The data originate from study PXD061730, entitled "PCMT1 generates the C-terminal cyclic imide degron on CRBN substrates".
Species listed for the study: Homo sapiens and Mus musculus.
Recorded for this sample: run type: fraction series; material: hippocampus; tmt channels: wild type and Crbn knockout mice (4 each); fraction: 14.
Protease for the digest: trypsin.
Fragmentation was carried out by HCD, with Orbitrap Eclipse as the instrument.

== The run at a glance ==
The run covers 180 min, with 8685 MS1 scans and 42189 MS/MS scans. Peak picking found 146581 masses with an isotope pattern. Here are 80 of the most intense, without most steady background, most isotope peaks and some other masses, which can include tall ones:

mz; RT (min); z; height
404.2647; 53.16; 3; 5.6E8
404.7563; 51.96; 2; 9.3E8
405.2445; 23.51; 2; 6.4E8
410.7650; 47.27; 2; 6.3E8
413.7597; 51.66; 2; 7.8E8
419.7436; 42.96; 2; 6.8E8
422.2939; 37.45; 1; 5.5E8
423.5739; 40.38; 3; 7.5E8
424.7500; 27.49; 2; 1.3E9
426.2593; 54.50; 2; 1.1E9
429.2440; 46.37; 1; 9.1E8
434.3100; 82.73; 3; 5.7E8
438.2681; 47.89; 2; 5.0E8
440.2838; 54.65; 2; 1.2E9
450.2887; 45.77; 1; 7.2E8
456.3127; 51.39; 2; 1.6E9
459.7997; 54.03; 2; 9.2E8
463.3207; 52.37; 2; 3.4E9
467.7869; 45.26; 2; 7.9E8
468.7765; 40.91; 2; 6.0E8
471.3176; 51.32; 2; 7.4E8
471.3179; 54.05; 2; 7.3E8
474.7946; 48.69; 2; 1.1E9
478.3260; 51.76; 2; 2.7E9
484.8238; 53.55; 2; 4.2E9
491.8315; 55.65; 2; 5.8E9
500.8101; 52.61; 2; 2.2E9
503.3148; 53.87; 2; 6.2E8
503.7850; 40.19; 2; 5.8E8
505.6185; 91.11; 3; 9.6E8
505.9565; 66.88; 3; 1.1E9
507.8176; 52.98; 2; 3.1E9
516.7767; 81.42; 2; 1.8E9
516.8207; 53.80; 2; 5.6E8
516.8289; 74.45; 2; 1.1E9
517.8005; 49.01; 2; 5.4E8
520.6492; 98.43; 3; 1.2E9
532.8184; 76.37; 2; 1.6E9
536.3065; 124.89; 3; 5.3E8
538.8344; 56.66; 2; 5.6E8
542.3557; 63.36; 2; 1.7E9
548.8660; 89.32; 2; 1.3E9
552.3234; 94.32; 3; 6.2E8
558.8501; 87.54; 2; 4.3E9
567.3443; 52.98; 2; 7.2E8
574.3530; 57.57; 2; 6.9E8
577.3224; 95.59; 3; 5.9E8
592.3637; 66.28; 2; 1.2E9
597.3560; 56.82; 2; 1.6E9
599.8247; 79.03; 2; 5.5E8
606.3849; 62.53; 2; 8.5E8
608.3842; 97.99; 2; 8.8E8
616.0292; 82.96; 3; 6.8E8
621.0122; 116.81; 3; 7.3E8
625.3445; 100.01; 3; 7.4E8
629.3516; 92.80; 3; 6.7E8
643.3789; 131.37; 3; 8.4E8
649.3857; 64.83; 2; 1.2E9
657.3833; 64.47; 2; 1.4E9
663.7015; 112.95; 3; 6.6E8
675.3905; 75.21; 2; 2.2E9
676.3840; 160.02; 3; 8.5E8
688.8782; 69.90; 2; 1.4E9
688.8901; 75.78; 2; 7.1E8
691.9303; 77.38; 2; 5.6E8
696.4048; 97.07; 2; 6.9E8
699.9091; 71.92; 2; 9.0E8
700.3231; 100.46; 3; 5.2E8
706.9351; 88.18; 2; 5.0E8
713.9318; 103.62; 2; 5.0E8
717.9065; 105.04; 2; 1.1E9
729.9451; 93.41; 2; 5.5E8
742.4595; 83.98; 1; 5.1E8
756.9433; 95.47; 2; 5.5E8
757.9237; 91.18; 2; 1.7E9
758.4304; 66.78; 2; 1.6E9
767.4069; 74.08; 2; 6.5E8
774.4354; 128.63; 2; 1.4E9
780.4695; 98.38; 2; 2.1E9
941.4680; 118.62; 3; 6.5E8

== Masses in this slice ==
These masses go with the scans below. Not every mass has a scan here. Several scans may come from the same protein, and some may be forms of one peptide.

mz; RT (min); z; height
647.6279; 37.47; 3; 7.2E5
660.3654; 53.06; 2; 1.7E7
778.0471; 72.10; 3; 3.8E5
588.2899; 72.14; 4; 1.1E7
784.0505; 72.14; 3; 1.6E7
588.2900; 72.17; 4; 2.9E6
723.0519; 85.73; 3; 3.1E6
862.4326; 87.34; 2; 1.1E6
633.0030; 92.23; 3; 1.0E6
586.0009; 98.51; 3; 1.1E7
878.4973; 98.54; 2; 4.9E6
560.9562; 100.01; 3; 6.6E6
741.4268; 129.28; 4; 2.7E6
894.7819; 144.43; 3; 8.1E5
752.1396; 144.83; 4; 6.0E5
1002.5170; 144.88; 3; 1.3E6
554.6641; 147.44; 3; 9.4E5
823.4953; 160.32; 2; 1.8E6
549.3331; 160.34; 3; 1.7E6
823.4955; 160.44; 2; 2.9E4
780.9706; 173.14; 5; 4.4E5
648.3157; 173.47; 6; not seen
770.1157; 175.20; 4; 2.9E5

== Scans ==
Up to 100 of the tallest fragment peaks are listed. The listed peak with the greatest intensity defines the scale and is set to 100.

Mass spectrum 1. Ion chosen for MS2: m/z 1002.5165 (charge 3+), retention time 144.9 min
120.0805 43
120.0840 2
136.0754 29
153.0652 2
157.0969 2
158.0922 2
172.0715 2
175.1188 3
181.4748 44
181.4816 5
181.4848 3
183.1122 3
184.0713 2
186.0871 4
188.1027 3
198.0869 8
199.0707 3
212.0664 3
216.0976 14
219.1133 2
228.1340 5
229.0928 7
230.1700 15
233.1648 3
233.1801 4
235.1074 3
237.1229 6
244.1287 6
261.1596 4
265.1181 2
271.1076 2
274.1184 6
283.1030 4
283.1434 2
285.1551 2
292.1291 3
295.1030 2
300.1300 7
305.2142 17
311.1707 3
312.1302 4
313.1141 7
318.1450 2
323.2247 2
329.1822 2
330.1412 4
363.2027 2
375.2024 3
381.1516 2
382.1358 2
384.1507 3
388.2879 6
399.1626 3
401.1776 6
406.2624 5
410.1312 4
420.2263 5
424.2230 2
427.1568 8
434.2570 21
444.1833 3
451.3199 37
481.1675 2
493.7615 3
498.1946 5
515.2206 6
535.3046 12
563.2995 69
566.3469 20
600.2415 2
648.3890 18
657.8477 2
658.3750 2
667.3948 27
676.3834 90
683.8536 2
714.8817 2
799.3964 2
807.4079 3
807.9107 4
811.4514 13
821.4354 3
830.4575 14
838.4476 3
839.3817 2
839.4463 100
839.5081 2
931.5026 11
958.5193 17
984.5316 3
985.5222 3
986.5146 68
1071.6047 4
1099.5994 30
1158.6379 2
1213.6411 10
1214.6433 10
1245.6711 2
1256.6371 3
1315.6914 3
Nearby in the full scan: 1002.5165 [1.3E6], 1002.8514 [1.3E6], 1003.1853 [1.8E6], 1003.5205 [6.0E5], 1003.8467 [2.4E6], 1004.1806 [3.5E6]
Fragment assignments: 451.3199 y1 +K[TMTpro]; 566.3469 y2 +D; 667.3948 y3 +T; 830.4575 y4 +Y; 931.5026 y5 +T; 1158.6379 y8 +GVA; 1245.6711 y9 +S; 434.2570 b1 +[TMTpro]-E; 563.2995 b2 +E; 676.3834 b3 +I; 839.4463 b4 +Y; 986.5146 b5 +F; 1099.5994 b6 +L; 1213.6411 b7 +N; 984.5316 y6-H2O; 985.5222 y6-NH3; 658.3750 b3-H2O; 821.4354 b4-H2O; 406.2624 a1; 535.3046 a2; 648.3890 a3; 811.4514 a4; 958.5193 a5; 1071.6047 a6; 157.0969 internal-GV; 158.0922 internal-NA-CO; 186.0871 internal-NA; 188.1027 internal-NT-CO; 198.0869 internal-NT-H2O; 216.0976 internal-NT; 219.1133 internal-AF; 228.1340 internal-LN; 229.0928 internal-NN; 233.1648 internal-FL-CO; 235.1074 internal-FS; 237.1229 internal-TY-CO; 244.1287 internal-SGV; 261.1596 internal-FL; 265.1181 internal-TY; 274.1184 internal-FSG-H2O; 292.1291 internal-FSG; 300.1300 internal-NNA; 311.1707 internal-LNT-H2O; 312.1302 internal-NTN-H2O; 329.1822 internal-LNT; 330.1412 internal-NTN; 375.2024 internal-FLN; 401.1776 internal-TNNA; 424.2230 internal-IYF; 444.1833 internal-NTNN; 120.0805 immonium F; 136.0754 immonium Y; 305.2142 cleaved tag; 1214.6433 b7 isotope
Ranked matches:
1. [TMTpro]-EEIYFLNTNNAFSGVATYTDK[TMTpro] (0.99)

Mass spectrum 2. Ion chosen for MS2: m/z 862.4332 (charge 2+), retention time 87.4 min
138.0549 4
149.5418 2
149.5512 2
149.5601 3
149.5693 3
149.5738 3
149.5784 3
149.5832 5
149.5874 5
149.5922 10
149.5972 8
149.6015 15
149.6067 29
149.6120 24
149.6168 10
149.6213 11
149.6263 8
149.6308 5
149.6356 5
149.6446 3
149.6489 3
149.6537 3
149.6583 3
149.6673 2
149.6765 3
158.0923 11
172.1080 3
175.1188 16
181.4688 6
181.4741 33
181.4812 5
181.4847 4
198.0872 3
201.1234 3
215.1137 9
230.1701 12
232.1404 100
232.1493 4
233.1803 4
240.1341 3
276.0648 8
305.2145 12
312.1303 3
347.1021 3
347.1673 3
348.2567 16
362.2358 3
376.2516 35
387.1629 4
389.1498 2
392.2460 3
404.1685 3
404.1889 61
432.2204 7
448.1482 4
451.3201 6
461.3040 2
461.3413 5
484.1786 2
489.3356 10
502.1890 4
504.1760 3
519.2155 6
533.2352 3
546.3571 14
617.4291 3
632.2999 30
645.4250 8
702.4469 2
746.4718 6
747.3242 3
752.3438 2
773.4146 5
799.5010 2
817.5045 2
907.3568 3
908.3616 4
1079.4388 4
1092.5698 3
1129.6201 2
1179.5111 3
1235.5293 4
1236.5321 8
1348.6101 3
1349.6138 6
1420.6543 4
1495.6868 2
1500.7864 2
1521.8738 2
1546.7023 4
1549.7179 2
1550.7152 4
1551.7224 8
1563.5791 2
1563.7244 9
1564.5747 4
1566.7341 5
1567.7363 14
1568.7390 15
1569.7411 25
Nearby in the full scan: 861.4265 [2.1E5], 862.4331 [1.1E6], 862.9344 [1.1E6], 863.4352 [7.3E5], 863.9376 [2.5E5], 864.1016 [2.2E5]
Fragment assignments: 175.1188 y1 +R; 232.1404 y2 +G; 347.1673 y3 +D; 404.1889 y4 +G; 519.2155 y5 +D; 632.2999 y6 +I; 747.3242 y7 +D; 907.3568 y8 +C[Carbamidomethyl]; 1079.4388 y10 +TA; 1235.5293 y12 +GV; 1348.6101 y13 +I; 376.2516 b1 +[TMTpro]-A; 489.3356 b2 +I; 546.3571 b3 +G; 645.4250 b4 +V; 746.4718 b5 +T; 817.5045 b6 +A; 1092.5698 b8 +C[Carbamidomethyl]D; 158.0923 y1-NH3; 215.1137 y2-NH3; 387.1629 y4-NH3; 502.1890 y5-NH3; 799.5010 b6-H2O; 348.2567 a1; 461.3413 a2; 617.4291 a4; 201.1234 internal-VT; 276.0648 internal-C[Carbamidomethyl]D; 347.1021 internal-AC[Carbamidomethyl]D; 389.1498 internal-C[Carbamidomethyl]DI; 448.1482 internal-TAC[Carbamidomethyl]D; 504.1760 internal-C[Carbamidomethyl]DID; 305.2145 cleaved tag
Ranked matches:
1. [TMTpro]-AIGVTAC[Carbamidomethyl]DIDGDGR (0.99)

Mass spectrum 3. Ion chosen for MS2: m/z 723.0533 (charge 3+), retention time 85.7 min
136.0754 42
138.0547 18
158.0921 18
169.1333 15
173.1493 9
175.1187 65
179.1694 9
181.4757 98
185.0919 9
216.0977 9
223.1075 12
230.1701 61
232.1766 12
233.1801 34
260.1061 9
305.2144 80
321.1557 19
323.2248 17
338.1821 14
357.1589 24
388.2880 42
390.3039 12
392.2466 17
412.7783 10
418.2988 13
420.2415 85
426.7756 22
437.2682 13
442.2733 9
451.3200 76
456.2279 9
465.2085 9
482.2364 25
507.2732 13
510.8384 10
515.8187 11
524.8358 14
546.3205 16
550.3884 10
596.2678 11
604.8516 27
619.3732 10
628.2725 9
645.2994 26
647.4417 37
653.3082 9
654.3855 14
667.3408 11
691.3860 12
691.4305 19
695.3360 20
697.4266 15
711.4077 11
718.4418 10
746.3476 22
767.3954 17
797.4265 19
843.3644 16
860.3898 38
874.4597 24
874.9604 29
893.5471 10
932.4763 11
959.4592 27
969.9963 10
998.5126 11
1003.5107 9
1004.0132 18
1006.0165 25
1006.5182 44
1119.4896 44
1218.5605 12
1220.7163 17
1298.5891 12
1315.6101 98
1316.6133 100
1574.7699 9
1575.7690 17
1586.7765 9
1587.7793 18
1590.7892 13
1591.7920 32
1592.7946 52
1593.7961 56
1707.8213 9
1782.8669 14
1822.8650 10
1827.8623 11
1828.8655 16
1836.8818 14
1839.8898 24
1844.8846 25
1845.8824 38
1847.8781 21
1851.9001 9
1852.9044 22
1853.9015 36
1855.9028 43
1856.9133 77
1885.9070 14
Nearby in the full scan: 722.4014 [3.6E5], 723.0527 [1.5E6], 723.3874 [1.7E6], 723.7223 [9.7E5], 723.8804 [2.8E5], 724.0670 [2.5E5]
Fragment assignments: 175.1187 y1 +R; 338.1821 y2 +Y; 482.2364 y4 +GS; 645.2994 y5 +Y; 746.3476 y6 +T; 860.3898 y7 +N; 959.4592 y8 +V; 1119.4896 y9 +C[Carbamidomethyl]; 1218.5605 y10 +V; 1315.6101 y11 +P; 874.4597 y12 2+ +K[TMTpro]; 420.2415 b1 +[TMTpro]-D; 426.7756 b2 2+ +K[TMTpro]; 524.8358 b4 2+ +PV; 604.8516 b5 2+ +C[Carbamidomethyl]; 654.3855 b6 2+ +V; 711.4077 b7 2+ +N; 158.0921 y1-NH3; 321.1557 y2-NH3; 465.2085 y4-NH3; 628.2725 y5-NH3; 843.3644 y7-NH3; 1298.5891 y11-NH3; 392.2466 a1; 357.1589 internal-PVC[Carbamidomethyl]; 456.2279 internal-PVC[Carbamidomethyl]V; 136.0754 immonium Y; 305.2144 cleaved tag; 874.9604 y12 2+ isotope; 1316.6133 y11 isotope
Ranked matches:
1. [TMTpro]-DK[TMTpro]PVC[Carbamidomethyl]VNTYGSYR (0.99)

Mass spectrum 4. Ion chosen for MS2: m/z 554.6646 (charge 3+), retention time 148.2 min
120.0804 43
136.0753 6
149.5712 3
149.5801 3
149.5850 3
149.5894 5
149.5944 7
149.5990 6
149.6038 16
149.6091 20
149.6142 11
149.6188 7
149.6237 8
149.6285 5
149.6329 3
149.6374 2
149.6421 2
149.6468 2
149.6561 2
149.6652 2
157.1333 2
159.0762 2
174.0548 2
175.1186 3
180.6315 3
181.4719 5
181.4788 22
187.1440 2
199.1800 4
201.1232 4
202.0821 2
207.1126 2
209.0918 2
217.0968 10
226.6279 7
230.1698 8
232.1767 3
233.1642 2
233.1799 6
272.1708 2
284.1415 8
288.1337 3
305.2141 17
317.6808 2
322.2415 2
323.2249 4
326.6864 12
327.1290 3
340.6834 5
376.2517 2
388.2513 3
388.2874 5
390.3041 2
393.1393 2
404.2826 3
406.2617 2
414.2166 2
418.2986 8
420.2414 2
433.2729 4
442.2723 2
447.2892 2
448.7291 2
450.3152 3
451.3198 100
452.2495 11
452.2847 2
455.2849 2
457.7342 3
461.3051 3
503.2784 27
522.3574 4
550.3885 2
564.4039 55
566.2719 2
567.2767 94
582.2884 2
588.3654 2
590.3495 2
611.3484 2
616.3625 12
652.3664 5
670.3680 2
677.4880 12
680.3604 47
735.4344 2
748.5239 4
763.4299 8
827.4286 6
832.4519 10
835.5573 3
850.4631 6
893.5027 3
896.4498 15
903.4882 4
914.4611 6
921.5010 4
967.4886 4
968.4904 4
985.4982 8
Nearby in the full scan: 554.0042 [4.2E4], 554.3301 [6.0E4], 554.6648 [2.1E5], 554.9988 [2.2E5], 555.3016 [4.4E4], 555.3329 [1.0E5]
Fragment assignments: 451.3198 y1 +K[TMTpro]; 564.4039 y2 +I; 677.4880 y3 +L; 748.5239 y4 +A; 835.5573 y5 +S; 452.2495 b1 +[TMTpro]-M[Oxidation]; 567.2767 b2 +D; 680.3604 b3 +L; 827.4286 b4 +F; 914.4611 b5 +S; 985.4982 b6 +A; 503.2784 b2-CH4SO; 616.3625 b3-CH4SO; 763.4299 b4-CH4SO; 850.4631 b5-CH4SO; 896.4498 b5-H2O; 921.5010 b6-CH4SO; 967.4886 b6-H2O; 652.3664 a3; 159.0762 internal-SA; 120.0804 immonium F; 305.2141 cleaved tag; 968.4904 b6-H2O isotope
Ranked matches:
1. [TMTpro]-M[Oxidation]DLFSALIK[TMTpro] (0.99)

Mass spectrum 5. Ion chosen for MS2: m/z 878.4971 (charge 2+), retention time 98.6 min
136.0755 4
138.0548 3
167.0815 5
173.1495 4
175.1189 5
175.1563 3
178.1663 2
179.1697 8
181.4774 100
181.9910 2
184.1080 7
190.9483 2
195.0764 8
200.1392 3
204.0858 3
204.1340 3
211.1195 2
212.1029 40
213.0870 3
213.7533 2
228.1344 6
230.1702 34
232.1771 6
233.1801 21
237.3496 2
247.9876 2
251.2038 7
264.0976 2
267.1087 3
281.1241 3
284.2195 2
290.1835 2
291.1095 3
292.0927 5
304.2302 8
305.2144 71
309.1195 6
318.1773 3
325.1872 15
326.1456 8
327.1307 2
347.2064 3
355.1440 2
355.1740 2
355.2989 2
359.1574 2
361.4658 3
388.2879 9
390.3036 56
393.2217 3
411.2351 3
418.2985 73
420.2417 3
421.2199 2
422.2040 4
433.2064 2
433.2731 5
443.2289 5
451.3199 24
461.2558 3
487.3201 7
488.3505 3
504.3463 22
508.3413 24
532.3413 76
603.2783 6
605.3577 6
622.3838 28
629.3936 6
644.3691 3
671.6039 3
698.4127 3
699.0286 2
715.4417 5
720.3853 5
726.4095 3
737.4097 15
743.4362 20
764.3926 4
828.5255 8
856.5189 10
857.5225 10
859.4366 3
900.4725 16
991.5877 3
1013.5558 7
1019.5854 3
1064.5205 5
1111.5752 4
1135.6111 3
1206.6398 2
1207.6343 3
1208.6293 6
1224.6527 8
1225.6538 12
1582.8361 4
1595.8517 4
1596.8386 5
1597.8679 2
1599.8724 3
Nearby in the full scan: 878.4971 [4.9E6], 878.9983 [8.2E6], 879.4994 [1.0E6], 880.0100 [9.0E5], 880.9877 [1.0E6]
Fragment assignments: 451.3199 y1 +K[TMTpro]; 508.3413 y2 +G; 622.3838 y3 +N; 737.4097 y4 +D; 900.4725 y5 +Y; 1013.5558 y6 +L; 1224.6527 y8 +PN; 418.2985 b1 +[TMTpro]-L; 532.3413 b2 +N; 629.3936 b3 +P; 743.4362 b4 +N; 856.5189 b5 +L; 1019.5854 b6 +Y; 605.3577 y3-NH3; 720.3853 y4-NH3; 1206.6398 y8-H2O; 1207.6343 y8-NH3; 726.4095 b4-NH3; 390.3036 a1; 504.3463 a2; 715.4417 a4; 828.5255 a5; 991.5877 a6; 184.1080 internal-NP-CO; 200.1392 internal-NL-CO; 212.1029 internal-NP; 228.1344 internal-NL; 325.1872 internal-PNL; 326.1456 internal-NPN; 603.2783 internal-PNLYD; 136.0755 immonium Y; 305.2144 cleaved tag; 857.5225 b5 isotope; 1225.6538 y8 isotope
Ranked matches:
1. [TMTpro]-LNPNLYDNGK[TMTpro] (0.99)

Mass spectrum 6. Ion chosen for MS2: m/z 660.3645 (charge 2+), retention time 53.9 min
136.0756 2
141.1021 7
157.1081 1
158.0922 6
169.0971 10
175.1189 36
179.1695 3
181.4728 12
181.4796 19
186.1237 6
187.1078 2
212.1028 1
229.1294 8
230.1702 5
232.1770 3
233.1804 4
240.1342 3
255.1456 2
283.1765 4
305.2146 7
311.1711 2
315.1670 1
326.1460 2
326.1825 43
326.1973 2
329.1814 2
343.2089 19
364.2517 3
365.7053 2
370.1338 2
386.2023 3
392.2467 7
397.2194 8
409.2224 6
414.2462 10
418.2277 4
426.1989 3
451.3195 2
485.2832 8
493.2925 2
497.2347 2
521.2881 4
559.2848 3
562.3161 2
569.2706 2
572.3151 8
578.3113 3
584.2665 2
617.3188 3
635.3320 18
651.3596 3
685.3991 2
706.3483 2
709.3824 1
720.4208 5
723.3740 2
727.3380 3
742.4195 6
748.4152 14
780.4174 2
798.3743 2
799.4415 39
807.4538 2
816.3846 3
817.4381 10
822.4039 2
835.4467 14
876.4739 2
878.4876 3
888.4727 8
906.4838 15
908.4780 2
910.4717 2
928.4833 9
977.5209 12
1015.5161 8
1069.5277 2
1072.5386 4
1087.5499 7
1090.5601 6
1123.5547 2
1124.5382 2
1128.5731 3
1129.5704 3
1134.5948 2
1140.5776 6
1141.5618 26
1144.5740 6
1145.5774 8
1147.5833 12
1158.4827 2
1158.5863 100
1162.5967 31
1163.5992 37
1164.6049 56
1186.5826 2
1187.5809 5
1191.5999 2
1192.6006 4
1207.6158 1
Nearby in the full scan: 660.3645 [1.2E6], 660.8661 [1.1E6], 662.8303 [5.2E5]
Fragment assignments: 175.1189 y1 +R; 343.2089 y3 +PA; 414.2462 y4 +A; 485.2832 y5 +A; 572.3151 y6 +S; 685.3991 y7 +L; 742.4195 y8 +G; 799.4415 y9 +G; 928.4833 y10 +E; 392.2467 b1 +[TMTpro]-S; 521.2881 b2 +E; 578.3113 b3 +G; 635.3320 b4 +G; 748.4152 b5 +L; 835.4467 b6 +S; 906.4838 b7 +A; 977.5209 b8 +A; 157.1081 y1-H2O; 158.0922 y1-NH3; 229.1294 y2-NH3; 326.1825 y3-NH3; 397.2194 y4-NH3; 910.4717 y10-H2O; 617.3188 b4-H2O; 817.4381 b6-H2O; 888.4727 b7-H2O; 364.2517 a1; 493.2925 a2; 720.4208 a5; 807.4538 a6; 878.4876 a7; 651.3596 prec-H2O 2+; 240.1342 internal-AAP; 311.1711 internal-AAPA; 315.1670 internal-GGLS; 329.1814 internal-GLSA; 305.2146 cleaved tag
Ranked matches:
1. [TMTpro]-SEGGLSAAPAR (0.99)

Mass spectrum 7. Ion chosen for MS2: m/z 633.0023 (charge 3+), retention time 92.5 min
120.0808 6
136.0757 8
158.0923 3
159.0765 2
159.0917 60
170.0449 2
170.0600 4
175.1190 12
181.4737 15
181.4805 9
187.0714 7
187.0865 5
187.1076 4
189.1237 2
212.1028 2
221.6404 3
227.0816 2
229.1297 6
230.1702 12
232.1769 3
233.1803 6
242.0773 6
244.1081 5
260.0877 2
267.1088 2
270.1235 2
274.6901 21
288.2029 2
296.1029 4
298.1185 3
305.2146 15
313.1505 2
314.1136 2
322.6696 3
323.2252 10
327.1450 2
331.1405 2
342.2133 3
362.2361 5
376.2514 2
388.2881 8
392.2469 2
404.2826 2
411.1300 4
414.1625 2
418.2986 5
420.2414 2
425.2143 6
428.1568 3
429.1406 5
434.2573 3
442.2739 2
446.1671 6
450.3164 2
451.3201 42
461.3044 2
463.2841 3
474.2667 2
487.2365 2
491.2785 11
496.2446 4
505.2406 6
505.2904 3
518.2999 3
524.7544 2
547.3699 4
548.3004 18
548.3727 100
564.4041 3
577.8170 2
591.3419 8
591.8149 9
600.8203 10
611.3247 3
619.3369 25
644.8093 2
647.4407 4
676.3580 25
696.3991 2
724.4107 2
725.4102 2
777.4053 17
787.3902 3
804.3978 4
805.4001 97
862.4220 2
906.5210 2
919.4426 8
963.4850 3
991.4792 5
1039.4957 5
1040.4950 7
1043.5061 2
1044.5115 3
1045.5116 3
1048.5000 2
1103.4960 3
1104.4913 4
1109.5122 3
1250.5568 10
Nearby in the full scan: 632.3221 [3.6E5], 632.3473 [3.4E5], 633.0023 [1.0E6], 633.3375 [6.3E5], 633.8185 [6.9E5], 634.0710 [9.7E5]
Fragment assignments: 451.3201 y1 +K[TMTpro]; 548.3727 y2 +P; 274.6901 y2 2+; 647.4407 y3 +V; 906.5210 y6 +GSD; 611.3247 y8 2+ +EW; 362.2361 b1 +[TMTpro]-G; 491.2785 b2 +E; 548.3004 b3 +G; 619.3369 b4 +A; 676.3580 b5 +G; 805.4001 b6 +E; 991.4792 b7 +W; 1048.5000 b8 +G; 1250.5568 b10 +SD; 787.3902 b6-H2O; 463.2841 a2; 591.3419 a4; 777.4053 a6; 963.4850 a7; 159.0765 internal-EG-CO; 187.0714 internal-EG; 242.0773 internal-GSD-H2O; 244.1081 internal-WG; 260.0877 internal-GSD; 331.1405 internal-WGS; 446.1671 internal-WGSD; 159.0917 immonium W; 305.2146 cleaved tag
Ranked matches:
1. [TMTpro]-GEGAGEWGSDVPK[TMTpro] (0.99)

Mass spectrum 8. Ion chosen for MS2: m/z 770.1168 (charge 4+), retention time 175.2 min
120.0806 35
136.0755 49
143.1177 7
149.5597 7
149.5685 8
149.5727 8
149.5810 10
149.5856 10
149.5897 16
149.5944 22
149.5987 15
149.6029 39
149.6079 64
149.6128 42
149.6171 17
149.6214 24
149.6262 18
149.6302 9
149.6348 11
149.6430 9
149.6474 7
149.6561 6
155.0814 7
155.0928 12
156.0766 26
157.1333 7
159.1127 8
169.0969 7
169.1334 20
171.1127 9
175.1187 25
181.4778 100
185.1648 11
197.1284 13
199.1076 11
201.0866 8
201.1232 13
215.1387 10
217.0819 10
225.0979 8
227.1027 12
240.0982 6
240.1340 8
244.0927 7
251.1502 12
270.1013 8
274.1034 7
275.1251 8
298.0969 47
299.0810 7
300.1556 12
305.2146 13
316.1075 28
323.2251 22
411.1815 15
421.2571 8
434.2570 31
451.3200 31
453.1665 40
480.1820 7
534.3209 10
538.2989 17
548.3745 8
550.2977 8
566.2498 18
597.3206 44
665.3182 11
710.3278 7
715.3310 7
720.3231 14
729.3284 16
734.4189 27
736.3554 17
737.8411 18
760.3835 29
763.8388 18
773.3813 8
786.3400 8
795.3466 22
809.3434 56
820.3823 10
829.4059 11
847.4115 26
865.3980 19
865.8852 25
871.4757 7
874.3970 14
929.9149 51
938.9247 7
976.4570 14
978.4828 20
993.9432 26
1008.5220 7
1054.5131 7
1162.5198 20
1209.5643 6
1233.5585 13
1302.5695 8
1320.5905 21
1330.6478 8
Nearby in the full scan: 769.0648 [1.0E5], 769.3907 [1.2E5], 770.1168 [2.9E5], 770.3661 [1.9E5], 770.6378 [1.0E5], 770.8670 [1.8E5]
Fragment assignments: 156.0766 y1 +H; 316.1075 y2 +C[Carbamidomethyl]; 453.1665 y3 +H; 566.2498 y4 +L; 665.3182 y5 +V; 736.3554 y6 +A; 865.3980 y7 +E; 978.4828 y8 +L; 434.2570 b1 +[TMTpro]-E; 597.3206 b2 +Y; 760.3835 b3 +Y; 847.4115 b4 +S; 976.4570 b5 +E; 1162.5198 b7 +AD; 1233.5585 b8 +A; 1320.5905 b9 +S; 729.3284 b10 2+ +H; 809.3434 b11 2+ +C[Carbamidomethyl]; 865.8852 b12 2+ +I; 929.9149 b13 2+ +Q; 993.9432 b14 2+ +Q; 298.0969 y2-H2O; 1330.6478 y11-NH3; 829.4059 b4-H2O; 1302.5695 b9-H2O; 720.3231 b10-H2O 2+; 274.1034 internal-DAS; 300.1556 internal-EAV; 411.1815 internal-HC[Carbamidomethyl]I; 421.2571 internal-AVLH; 136.0755 immonium Y; 305.2146 cleaved tag
Ranked matches:
1. [TMTpro]-EYYSEADASHC[Carbamidomethyl]IQQILEAVLHC[Carbamidomethyl]H (0.99)

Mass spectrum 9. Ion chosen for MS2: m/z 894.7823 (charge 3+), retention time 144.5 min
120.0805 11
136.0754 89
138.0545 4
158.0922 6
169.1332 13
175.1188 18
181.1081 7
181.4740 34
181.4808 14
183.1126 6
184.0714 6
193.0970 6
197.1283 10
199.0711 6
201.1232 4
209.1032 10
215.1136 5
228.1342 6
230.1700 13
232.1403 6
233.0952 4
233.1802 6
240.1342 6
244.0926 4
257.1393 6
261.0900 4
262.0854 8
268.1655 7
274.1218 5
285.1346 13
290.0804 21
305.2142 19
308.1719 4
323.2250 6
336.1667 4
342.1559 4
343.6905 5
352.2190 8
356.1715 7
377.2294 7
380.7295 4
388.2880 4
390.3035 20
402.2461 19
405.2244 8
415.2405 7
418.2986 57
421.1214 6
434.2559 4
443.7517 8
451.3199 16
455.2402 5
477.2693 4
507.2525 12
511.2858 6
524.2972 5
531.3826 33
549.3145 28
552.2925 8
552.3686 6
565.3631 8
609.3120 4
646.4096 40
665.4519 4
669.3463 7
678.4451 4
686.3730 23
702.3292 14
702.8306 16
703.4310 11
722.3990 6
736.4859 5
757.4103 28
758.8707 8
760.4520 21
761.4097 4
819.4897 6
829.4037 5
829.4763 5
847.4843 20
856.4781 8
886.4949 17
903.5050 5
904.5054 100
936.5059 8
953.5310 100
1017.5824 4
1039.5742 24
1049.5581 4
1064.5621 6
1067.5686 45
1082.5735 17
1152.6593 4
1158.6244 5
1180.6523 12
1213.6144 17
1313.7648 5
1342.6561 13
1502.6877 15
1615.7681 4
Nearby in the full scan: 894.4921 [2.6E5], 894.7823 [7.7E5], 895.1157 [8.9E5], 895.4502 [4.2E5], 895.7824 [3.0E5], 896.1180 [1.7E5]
Fragment assignments: 175.1188 y1 +R; 232.1403 y2 +G; 402.2461 y4 +GL; 549.3145 y5 +F; 686.3730 y6 +H; 343.6905 y6 2+; 757.4103 y7 +A; 856.4781 y8 +V; 953.5310 y9 +P; 477.2693 y9 2+; 1082.5735 y10 +E; 1213.6144 y11 +M; 1342.6561 y12 +E; 1502.6877 y13 +C[Carbamidomethyl]; 1615.7681 y14 +L; 418.2986 b1 +[TMTpro]-I; 531.3826 b2 +I; 646.4096 b3 +D; 703.4310 b4 +G; 760.4520 b5 +G; 847.4843 b6 +S; 904.5054 b7 +G; 1067.5686 b8 +Y; 1180.6523 b9 +L; 158.0922 y1-NH3; 215.1136 y2-NH3; 669.3463 y6-NH3; 936.5059 y9-NH3; 1064.5621 y10-H2O; 829.4763 b6-H2O; 886.4949 b7-H2O; 1049.5581 b8-H2O; 390.3035 a1; 819.4897 a6; 1039.5742 a8; 1152.6593 a9; 169.1332 internal-PV-CO; 181.1081 internal-AH-CO; 197.1283 internal-PV; 209.1032 internal-AH; 228.1342 internal-GLG; 233.0952 internal-EM-CO; 257.1393 internal-HF-CO; 261.0900 internal-EM; 262.0854 internal-C[Carbamidomethyl]E-CO; 268.1655 internal-PVA; 274.1218 internal-LC[Carbamidomethyl]; 285.1346 internal-HF; 290.0804 internal-C[Carbamidomethyl]E; 308.1719 internal-VAH; 342.1559 internal-HFG; 356.1715 internal-AHF; 405.2244 internal-PVAH; 421.1214 internal-C[Carbamidomethyl]EM; 455.2402 internal-VAHF; 552.2925 internal-PVAHF; 609.3120 internal-PVAHFG; 120.0805 immonium F; 136.0754 immonium Y; 305.2142 cleaved tag
Ranked matches:
1. [TMTpro]-IIDGGSGYLC[Carbamidomethyl]EMEPVAHFGLGR (0.99)

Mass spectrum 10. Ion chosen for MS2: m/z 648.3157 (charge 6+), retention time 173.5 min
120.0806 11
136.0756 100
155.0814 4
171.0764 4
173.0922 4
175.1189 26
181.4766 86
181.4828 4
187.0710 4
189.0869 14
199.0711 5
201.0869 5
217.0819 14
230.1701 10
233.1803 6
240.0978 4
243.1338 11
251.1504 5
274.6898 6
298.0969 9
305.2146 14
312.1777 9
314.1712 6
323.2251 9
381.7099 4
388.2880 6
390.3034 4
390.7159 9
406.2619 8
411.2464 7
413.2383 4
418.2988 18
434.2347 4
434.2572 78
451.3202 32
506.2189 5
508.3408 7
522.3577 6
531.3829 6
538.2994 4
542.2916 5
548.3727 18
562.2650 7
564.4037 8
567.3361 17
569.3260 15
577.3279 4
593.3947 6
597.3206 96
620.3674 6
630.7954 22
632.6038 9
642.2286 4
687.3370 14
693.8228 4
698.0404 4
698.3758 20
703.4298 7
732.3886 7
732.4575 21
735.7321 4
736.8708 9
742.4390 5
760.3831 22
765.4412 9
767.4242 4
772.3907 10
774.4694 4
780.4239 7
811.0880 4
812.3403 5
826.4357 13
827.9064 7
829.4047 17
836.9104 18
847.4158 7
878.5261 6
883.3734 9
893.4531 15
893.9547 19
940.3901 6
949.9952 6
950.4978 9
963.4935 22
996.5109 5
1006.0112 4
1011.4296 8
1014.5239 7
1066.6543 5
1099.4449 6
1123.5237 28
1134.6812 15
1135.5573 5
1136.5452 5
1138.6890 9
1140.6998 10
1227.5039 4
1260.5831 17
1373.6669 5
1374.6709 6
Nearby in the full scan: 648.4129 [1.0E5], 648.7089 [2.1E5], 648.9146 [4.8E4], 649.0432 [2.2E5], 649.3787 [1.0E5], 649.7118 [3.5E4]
Relative to scan 8, the neutral mass is about 807.41 Da heavier. The peaks in common include that scan's b1, b2, b3 and b4. Shifted by that mass: that scan's y1 to 963.4935 (y8 here), y2 to 1123.5237 (y9 here), y3 to 1260.5831 (y10 here), y4 to 1373.6669 (y11 here).
Fragment assignments: 175.1189 y1 +R; 312.1777 y2 +H; 411.2464 y3 +V; 567.3361 y5 +GV; 698.3758 y6 +M; 826.4357 y7 +Q; 963.4935 y8 +H; 1123.5237 y9 +C[Carbamidomethyl]; 562.2650 y9 2+; 1260.5831 y10 +H; 630.7954 y10 2+; 1373.6669 y11 +L; 687.3370 y11 2+; 736.8708 y12 2+ +V; 772.3907 y13 2+ +A; 836.9104 y14 2+ +E; 893.4531 y15 2+ +L; 949.9952 y16 2+ +I; 434.2572 b1 +[TMTpro]-E; 597.3206 b2 +Y; 760.3831 b3 +Y; 847.4158 b4 +S; 827.9064 y14-H2O 2+; 829.4047 b4-H2O; 406.2619 a1; 569.3260 a2; 732.3886 a3; 173.0922 internal-EA-CO; 187.0710 internal-AD; 189.0869 internal-SE-CO; 199.0711 internal-SE-H2O; 201.0869 internal-EA; 217.0819 internal-SE; 243.1338 internal-LE; 251.1504 internal-LH; 298.0969 internal-HC[Carbamidomethyl]; 314.1712 internal-LEA; 413.2383 internal-LEAV; 136.0756 immonium Y; 305.2146 cleaved tag; 893.9547 y15 2+ isotope; 950.4978 y16 2+ isotope; 1374.6709 y11 isotope
Ranked matches:
1. [TMTpro]-EYYSEADASHC[Carbamidomethyl]IQQILEAVLHC[Carbamidomethyl]HQMGVVHR (0.99)

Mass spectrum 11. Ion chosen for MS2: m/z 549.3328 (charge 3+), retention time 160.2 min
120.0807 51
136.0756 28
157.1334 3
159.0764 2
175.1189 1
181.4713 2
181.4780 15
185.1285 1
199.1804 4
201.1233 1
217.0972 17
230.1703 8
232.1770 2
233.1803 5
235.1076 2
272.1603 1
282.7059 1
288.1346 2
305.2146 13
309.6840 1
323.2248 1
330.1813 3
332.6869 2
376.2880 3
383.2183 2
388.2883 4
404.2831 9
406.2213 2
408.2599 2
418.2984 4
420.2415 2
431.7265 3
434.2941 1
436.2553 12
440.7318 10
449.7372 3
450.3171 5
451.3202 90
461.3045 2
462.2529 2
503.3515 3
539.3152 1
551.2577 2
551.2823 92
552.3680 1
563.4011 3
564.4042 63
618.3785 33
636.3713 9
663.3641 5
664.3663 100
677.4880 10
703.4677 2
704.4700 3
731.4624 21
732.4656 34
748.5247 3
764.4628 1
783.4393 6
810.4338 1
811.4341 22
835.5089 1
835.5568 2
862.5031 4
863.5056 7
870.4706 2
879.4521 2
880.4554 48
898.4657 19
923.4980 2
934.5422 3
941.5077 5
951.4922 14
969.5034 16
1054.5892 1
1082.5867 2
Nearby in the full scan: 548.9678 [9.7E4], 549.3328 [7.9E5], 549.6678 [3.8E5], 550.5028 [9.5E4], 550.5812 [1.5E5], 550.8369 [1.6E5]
Compared with scan 4, this peptide measures about 16.00 Da lighter. Recurring here: that scan's y1, y2, y3, y4 and y5. Shifted by that mass: that scan's b1 to 436.2553, b2 to 551.2823, b3 to 664.3663, b4 to 811.4341, b5 to 898.4657.
Fragment assignments: 451.3202 y1 +K[TMTpro]; 564.4042 y2 +I; 282.7059 y2 2+; 677.4880 y3 +L; 748.5247 y4 +A; 835.5568 y5 +S; 436.2553 b1 +[TMTpro]-M; 551.2823 b2 +D; 664.3663 b3 +L; 811.4341 b4 +F; 898.4657 b5 +S; 969.5034 b6 +A; 1082.5867 b7 +L; 434.2941 y1-NH3; 880.4554 b5-H2O; 951.4922 b6-H2O; 408.2599 a1; 636.3713 a3; 783.4393 a4; 870.4706 a5; 941.5077 a6; 1054.5892 a7; 157.1334 internal-AL-CO; 159.0764 internal-SA; 185.1285 internal-AL; 217.0972 internal-FS-H2O; 235.1076 internal-FS; 272.1603 internal-SAL; 120.0807 immonium F; 305.2146 cleaved tag
Ranked matches:
1. [TMTpro]-MDLFSALIK[TMTpro] (0.99)

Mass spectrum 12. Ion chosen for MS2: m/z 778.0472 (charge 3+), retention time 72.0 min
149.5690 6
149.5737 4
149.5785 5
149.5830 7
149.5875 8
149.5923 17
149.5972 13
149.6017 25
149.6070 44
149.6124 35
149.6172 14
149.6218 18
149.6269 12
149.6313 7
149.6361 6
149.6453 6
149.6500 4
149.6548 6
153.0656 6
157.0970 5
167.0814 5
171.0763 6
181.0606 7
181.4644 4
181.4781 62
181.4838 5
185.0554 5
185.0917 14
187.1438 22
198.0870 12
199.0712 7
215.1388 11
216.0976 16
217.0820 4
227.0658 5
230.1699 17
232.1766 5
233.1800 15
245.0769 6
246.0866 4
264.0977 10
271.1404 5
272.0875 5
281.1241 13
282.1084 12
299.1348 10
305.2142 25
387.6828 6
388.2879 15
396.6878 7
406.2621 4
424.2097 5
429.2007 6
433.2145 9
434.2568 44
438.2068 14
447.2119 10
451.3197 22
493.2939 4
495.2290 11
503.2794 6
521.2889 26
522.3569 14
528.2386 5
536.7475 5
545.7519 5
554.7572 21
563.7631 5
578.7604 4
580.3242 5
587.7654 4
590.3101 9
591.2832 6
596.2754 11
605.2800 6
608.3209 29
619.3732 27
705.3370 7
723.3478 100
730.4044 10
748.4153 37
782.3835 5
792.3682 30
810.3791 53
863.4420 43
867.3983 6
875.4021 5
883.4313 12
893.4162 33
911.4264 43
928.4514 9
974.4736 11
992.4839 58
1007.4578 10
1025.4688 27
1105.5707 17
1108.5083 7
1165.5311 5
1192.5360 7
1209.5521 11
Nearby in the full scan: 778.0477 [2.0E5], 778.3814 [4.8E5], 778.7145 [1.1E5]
Fragment assignments: nothing assigned
Ranked matches: no reliable match

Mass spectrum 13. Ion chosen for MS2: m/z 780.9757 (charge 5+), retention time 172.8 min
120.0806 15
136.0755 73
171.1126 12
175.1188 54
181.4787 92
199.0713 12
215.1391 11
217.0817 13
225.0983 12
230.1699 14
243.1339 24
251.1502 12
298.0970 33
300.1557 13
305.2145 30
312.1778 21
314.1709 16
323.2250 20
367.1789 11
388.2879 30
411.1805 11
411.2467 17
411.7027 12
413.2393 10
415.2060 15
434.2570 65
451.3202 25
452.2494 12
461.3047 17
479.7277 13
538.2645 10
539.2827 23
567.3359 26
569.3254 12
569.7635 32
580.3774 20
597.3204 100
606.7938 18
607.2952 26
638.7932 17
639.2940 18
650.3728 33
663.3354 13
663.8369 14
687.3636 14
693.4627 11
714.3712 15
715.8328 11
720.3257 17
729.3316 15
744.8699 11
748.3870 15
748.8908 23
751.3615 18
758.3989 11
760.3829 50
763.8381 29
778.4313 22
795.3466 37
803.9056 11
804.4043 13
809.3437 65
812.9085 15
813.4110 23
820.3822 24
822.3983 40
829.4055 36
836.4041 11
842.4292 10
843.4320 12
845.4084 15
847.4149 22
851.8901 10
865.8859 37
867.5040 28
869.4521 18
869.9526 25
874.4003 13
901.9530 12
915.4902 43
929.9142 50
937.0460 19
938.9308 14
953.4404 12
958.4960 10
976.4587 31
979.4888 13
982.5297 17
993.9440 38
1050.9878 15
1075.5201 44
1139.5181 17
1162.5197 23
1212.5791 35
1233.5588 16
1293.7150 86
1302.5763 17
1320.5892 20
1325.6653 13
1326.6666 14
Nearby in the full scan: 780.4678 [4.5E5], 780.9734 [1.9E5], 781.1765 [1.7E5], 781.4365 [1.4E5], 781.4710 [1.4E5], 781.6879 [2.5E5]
Relative to scan 10, the neutral mass is about 15.99 Da heavier. The peaks in common include scan 10's b1, b2, b3, b4, y1, y2, y3 and y5. Moved by the same mass, divided by the ion's charge: that scan's y6 to 714.3712, y7 to 842.4292, y8 to 979.4888, y9 to 1139.5181, y10 2+ to 638.7932.
Fragment assignments: 175.1188 y1 +R; 312.1778 y2 +H; 411.2467 y3 +V; 567.3359 y5 +GV; 714.3712 y6 +M[Oxidation]; 842.4292 y7 +Q; 979.4888 y8 +H; 1139.5181 y9 +C[Carbamidomethyl]; 638.7932 y10 2+ +H; 744.8699 y12 2+ +VL; 434.2570 b1 +[TMTpro]-E; 597.3204 b2 +Y; 760.3829 b3 +Y; 847.4149 b4 +S; 976.4587 b5 +E; 1162.5197 b7 +AD; 1233.5588 b8 +A; 1320.5892 b9 +S; 729.3316 b10 2+ +H; 809.3437 b11 2+ +C[Carbamidomethyl]; 865.8859 b12 2+ +I; 929.9142 b13 2+ +Q; 993.9440 b14 2+ +Q; 650.3728 y6-CH4SO; 778.4313 y7-CH4SO; 915.4902 y8-CH4SO; 1075.5201 y9-CH4SO; 1212.5791 y10-CH4SO; 606.7938 y10-CH4SO 2+; 1325.6653 y11-CH4SO; 829.4055 b4-H2O; 1302.5763 b9-H2O; 720.3257 b10-H2O 2+; 569.3254 a2; 300.1557 internal-EAV; 314.1709 internal-LEA; 411.1805 internal-HC[Carbamidomethyl]I; 413.2393 internal-LEAV; 136.0755 immonium Y; 305.2145 cleaved tag; 607.2952 y10-CH4SO 2+ isotope; 639.2940 y10 2+ isotope; 1326.6666 y11-CH4SO isotope
Ranked matches:
1. [TMTpro]-EYYSEADASHC[Carbamidomethyl]IQQILEAVLHC[Carbamidomethyl]HQM[Oxidation]GVVHR (0.99)

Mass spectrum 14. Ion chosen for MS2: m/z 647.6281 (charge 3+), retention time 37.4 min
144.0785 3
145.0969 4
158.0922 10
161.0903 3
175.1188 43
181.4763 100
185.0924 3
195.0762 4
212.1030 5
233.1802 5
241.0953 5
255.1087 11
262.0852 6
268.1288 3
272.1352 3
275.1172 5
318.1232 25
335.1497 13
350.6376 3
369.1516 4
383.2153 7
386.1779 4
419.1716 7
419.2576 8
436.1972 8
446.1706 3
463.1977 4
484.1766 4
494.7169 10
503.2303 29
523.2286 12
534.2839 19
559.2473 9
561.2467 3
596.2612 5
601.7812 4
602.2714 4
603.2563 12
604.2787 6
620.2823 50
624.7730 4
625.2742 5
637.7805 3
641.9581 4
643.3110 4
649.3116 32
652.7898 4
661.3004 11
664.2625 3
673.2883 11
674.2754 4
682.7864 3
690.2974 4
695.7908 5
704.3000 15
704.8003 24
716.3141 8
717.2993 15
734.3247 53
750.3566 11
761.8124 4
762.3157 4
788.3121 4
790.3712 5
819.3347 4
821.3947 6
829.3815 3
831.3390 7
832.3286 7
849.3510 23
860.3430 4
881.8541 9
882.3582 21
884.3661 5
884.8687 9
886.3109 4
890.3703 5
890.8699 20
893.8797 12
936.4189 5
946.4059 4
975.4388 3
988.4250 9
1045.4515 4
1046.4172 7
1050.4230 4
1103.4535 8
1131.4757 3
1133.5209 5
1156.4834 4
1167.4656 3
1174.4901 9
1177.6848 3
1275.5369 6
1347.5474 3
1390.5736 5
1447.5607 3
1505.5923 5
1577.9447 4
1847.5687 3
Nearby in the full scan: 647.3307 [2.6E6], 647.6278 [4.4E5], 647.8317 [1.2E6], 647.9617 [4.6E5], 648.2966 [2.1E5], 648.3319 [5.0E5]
Fragment assignments: 175.1188 y1 +R; 335.1497 y2 +C[Carbamidomethyl]; 436.1972 y3 +T; 523.2286 y4 +S; 620.2823 y5 +P; 734.3247 y6 +N; 849.3510 y7 +D; 503.2303 y8 2+ +R; 596.2612 y10 2+ +AD; 704.3000 y12 2+ +DT; 761.8124 y13 2+ +D; 419.2576 b1 +[TMTpro]-N; 534.2839 b2 +D; 649.3116 b3 +D; 750.3566 b4 +T; 821.3947 b5 +A; 936.4189 b6 +D; 604.2787 b8 2+ +RD; 661.3004 b9 2+ +N; 158.0922 y1-NH3; 318.1232 y2-NH3; 419.1716 y3-NH3; 602.2714 y5-H2O; 603.2563 y5-NH3; 716.3141 y6-H2O; 717.2993 y6-NH3; 831.3390 y7-H2O; 832.3286 y7-NH3; 988.4250 y8-NH3; 494.7169 y8-NH3 2+; 1103.4535 y9-NH3; 1174.4901 y10-NH3; 1275.5369 y11-NH3; 637.7805 y11-H2O 2+; 1390.5736 y12-NH3; 695.7908 y12-NH3 2+; 1505.5923 y13-NH3; 652.7898 b9-NH3 2+; 641.9581 prec-NH3 3+; 185.0924 internal-PS; 212.1030 internal-NP; 262.0852 internal-TC[Carbamidomethyl]; 272.1352 internal-DR; 386.1779 internal-RDN; 446.1706 internal-PSTC[Carbamidomethyl]; 704.8003 y12 2+ isotope; 762.3157 y13 2+ isotope
Ranked matches:
1. [TMTpro]-NDDTADRDNPSTC[Carbamidomethyl]R (0.99)

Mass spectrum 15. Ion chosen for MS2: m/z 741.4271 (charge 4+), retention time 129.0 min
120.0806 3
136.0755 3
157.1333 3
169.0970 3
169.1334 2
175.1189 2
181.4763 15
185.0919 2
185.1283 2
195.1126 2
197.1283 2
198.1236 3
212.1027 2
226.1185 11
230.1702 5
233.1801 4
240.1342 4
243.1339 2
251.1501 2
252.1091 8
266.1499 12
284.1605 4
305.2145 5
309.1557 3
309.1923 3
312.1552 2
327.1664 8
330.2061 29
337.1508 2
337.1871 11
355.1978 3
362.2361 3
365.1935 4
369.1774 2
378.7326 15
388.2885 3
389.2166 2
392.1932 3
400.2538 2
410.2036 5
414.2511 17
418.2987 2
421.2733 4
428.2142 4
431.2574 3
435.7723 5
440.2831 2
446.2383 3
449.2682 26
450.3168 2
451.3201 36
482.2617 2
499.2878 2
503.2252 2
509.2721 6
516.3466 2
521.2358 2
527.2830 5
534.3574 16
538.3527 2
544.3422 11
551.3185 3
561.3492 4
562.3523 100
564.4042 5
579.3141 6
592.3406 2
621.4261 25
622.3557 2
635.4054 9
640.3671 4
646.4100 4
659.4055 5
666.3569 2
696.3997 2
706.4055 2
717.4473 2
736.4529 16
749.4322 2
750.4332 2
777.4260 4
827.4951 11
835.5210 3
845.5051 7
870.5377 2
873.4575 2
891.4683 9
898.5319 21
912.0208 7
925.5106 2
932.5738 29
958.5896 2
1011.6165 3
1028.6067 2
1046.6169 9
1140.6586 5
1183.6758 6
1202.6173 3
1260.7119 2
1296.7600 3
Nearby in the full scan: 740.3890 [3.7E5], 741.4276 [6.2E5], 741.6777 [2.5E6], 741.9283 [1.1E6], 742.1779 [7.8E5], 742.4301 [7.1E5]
Fragment assignments: 451.3201 y1 +K[TMTpro]; 564.4042 y2 +I; 621.4261 y3 +G; 736.4529 y4 +D; 835.5210 y5 +V; 932.5738 y6 +P; 1046.6169 y7 +N; 1183.6758 y8 +H; 592.3406 y8 2+; 1296.7600 y9 +I; 912.0208 y14 2+; 362.2361 b1 +[TMTpro]-G; 449.2682 b2 +S; 562.3523 b3 +L; 659.4055 b4 +P; 827.4951 b6 +PA; 898.5319 b7 +A; 1011.6165 b8 +L; 1140.6586 b9 +E; 1028.6067 y7-H2O; 640.3671 y9-NH3 2+; 431.2574 b2-H2O; 544.3422 b3-H2O; 421.2733 a2; 534.3574 a3; 870.5377 a7; 157.1333 internal-AL-CO; 169.0970 internal-PA; 169.1334 internal-PV-CO; 185.1283 internal-AL; 195.1126 internal-PP; 197.1283 internal-PV; 198.1236 internal-PQ-CO; 212.1027 internal-NP; 226.1185 internal-PQ; 240.1342 internal-PAA; 243.1339 internal-LE; 251.1501 internal-IH; 252.1091 internal-HN; 266.1499 internal-PPA; 309.1557 internal-PQT-H2O; 312.1552 internal-PVD; 327.1664 internal-PQT; 337.1871 internal-PPAA; 365.1935 internal-IHN; 369.1774 internal-PVDG; 428.2142 internal-PQTT; 482.2617 internal-PAALE; 527.2830 internal-PQTTV; 579.3141 internal-PPAALE; 305.2145 cleaved tag
Ranked matches:
1. [TMTpro]-GSLPPAALEPQTTVIHNPVDGIK[TMTpro] (0.99)

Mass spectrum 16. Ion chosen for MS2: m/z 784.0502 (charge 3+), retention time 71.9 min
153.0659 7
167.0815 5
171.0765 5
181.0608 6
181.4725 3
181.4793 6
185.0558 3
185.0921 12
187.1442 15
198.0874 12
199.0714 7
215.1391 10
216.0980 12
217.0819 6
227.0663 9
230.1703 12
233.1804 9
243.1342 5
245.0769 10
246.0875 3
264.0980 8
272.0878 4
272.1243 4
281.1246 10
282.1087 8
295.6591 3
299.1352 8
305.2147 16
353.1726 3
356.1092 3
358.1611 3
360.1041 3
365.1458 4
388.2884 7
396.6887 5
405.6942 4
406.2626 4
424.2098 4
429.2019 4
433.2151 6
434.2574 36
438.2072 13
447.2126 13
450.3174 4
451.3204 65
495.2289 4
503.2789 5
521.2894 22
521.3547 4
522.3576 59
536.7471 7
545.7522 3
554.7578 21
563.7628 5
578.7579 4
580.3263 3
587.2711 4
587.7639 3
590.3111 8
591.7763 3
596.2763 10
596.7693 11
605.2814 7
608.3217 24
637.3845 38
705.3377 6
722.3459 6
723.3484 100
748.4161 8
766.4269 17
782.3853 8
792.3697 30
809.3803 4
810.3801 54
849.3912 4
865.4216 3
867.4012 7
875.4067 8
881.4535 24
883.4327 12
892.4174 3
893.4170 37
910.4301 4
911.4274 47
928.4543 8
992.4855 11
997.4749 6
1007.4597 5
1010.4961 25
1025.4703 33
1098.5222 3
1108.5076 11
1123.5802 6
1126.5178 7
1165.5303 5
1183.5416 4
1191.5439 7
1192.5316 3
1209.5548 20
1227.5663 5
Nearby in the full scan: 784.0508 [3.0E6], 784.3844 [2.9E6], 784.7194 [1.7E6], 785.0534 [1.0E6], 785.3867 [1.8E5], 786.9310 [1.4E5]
Fragment assignments: 451.3204 y1 +K[TMTpro]; 522.3576 y2 +A; 637.3845 y3 +D; 766.4269 y4 +E; 881.4535 y5 +D; 1010.4961 y6 +E; 1123.5802 y7 +I; 434.2574 b1 +[TMTpro]-E; 521.2894 b2 +S; 608.3217 b3 +S; 723.3484 b4 +D; 810.3801 b5 +S; 911.4274 b6 +T; 1025.4703 b7 +N; 1126.5178 b8 +T; 1227.5663 b9 +T; 748.4161 y4-H2O; 992.4855 y6-H2O; 503.2789 b2-H2O; 590.3111 b3-H2O; 705.3377 b4-H2O; 792.3697 b5-H2O; 893.4170 b6-H2O; 1007.4597 b7-H2O; 1108.5076 b8-H2O; 1209.5548 b9-H2O; 406.2626 a1; 580.3263 a3; 782.3853 a5; 883.4327 a6; 997.4749 a7; 1098.5222 a8; 187.1442 internal-TI-CO; 198.0874 internal-TN-H2O; 215.1391 internal-TI; 216.0980 internal-TN; 217.0819 internal-ED-CO; 227.0663 internal-ED-H2O; 243.1342 internal-IE; 245.0769 internal-ED; 358.1611 internal-IED; 360.1041 internal-DED; 305.2147 cleaved tag
Ranked matches:
1. [TMTpro]-ESSDSTNTTIEDEDAK[TMTpro] (0.99)

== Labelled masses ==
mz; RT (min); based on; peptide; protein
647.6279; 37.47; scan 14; [TMTpro]-NDDTADRDNPSTC[Carbamidomethyl]R; Uap1l1
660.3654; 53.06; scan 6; [TMTpro]-SEGGLSAAPAR; ARPIN (or a close relative)
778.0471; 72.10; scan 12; unknown; -
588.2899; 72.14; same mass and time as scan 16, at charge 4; [TMTpro]-ESSDSTNTTIEDEDAK[TMTpro]; Camk2b
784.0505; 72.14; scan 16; [TMTpro]-ESSDSTNTTIEDEDAK[TMTpro]; Camk2b
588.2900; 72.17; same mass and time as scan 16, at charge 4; [TMTpro]-ESSDSTNTTIEDEDAK[TMTpro]; Camk2b
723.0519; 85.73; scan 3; [TMTpro]-DK[TMTpro]PVC[Carbamidomethyl]VNTYGSYR; Crtac1
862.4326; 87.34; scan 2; [TMTpro]-AIGVTAC[Carbamidomethyl]DIDGDGR; Crtac1
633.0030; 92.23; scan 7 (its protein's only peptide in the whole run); [TMTpro]-GEGAGEWGSDVPK[TMTpro]; Lmtk3 (rests on one peptide)
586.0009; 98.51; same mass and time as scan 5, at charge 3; [TMTpro]-LNPNLYDNGK[TMTpro]; Ube2o
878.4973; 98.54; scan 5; [TMTpro]-LNPNLYDNGK[TMTpro]; Ube2o
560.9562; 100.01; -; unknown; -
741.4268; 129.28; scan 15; [TMTpro]-GSLPPAALEPQTTVIHNPVDGIK[TMTpro]; Camk2b
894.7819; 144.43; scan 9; [TMTpro]-IIDGGSGYLC[Carbamidomethyl]EMEPVAHFGLGR; Crtac1
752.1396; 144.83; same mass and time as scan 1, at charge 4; [TMTpro]-EEIYFLNTNNAFSGVATYTDK[TMTpro]; Crtac1
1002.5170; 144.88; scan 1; [TMTpro]-EEIYFLNTNNAFSGVATYTDK[TMTpro]; Crtac1
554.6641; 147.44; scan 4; [TMTpro]-M[Oxidation]DLFSALIK[TMTpro]; Ube2o
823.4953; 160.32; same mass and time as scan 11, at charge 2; [TMTpro]-MDLFSALIK[TMTpro]; Ube2o
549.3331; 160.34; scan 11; [TMTpro]-MDLFSALIK[TMTpro]; Ube2o
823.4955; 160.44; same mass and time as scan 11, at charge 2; [TMTpro]-MDLFSALIK[TMTpro]; Ube2o
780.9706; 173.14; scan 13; [TMTpro]-EYYSEADASHC[Carbamidomethyl]IQQILEAVLHC[Carbamidomethyl]HQM[Oxidation]GVVHR; Camk2b (or a close relative)
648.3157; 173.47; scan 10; [TMTpro]-EYYSEADASHC[Carbamidomethyl]IQQILEAVLHC[Carbamidomethyl]HQMGVVHR; Camk2b (or a close relative)
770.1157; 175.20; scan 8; [TMTpro]-EYYSEADASHC[Carbamidomethyl]IQQILEAVLHC[Carbamidomethyl]H; Camk2b (or a close relative)

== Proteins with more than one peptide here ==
- Scans 1, 2, 3 and 9: 4 peptides of Cartilage acidic protein 1 (Crtac1, Q8R555). These scans cover residues 115-149, 477-498 and 574-586 of its 646 residues.
- Scans 4, 5 and 11: 2 peptides of (E3-independent) E2 ubiquitin-conjugating enzyme UBE2O (Ube2o, Q6ZPJ3). These scans cover residues 979-987 and 1026-1035 of its 1288 residues.
- Scans 8, 10, 13, 15 and 16: 4 peptides of Calcium/calmodulin-dependent protein kinase type II subunit beta (Camk2b, P28652). These scans cover residues 106-135 and 370-408 of its 542 residues. 2 of the peptides could also come from a close relative.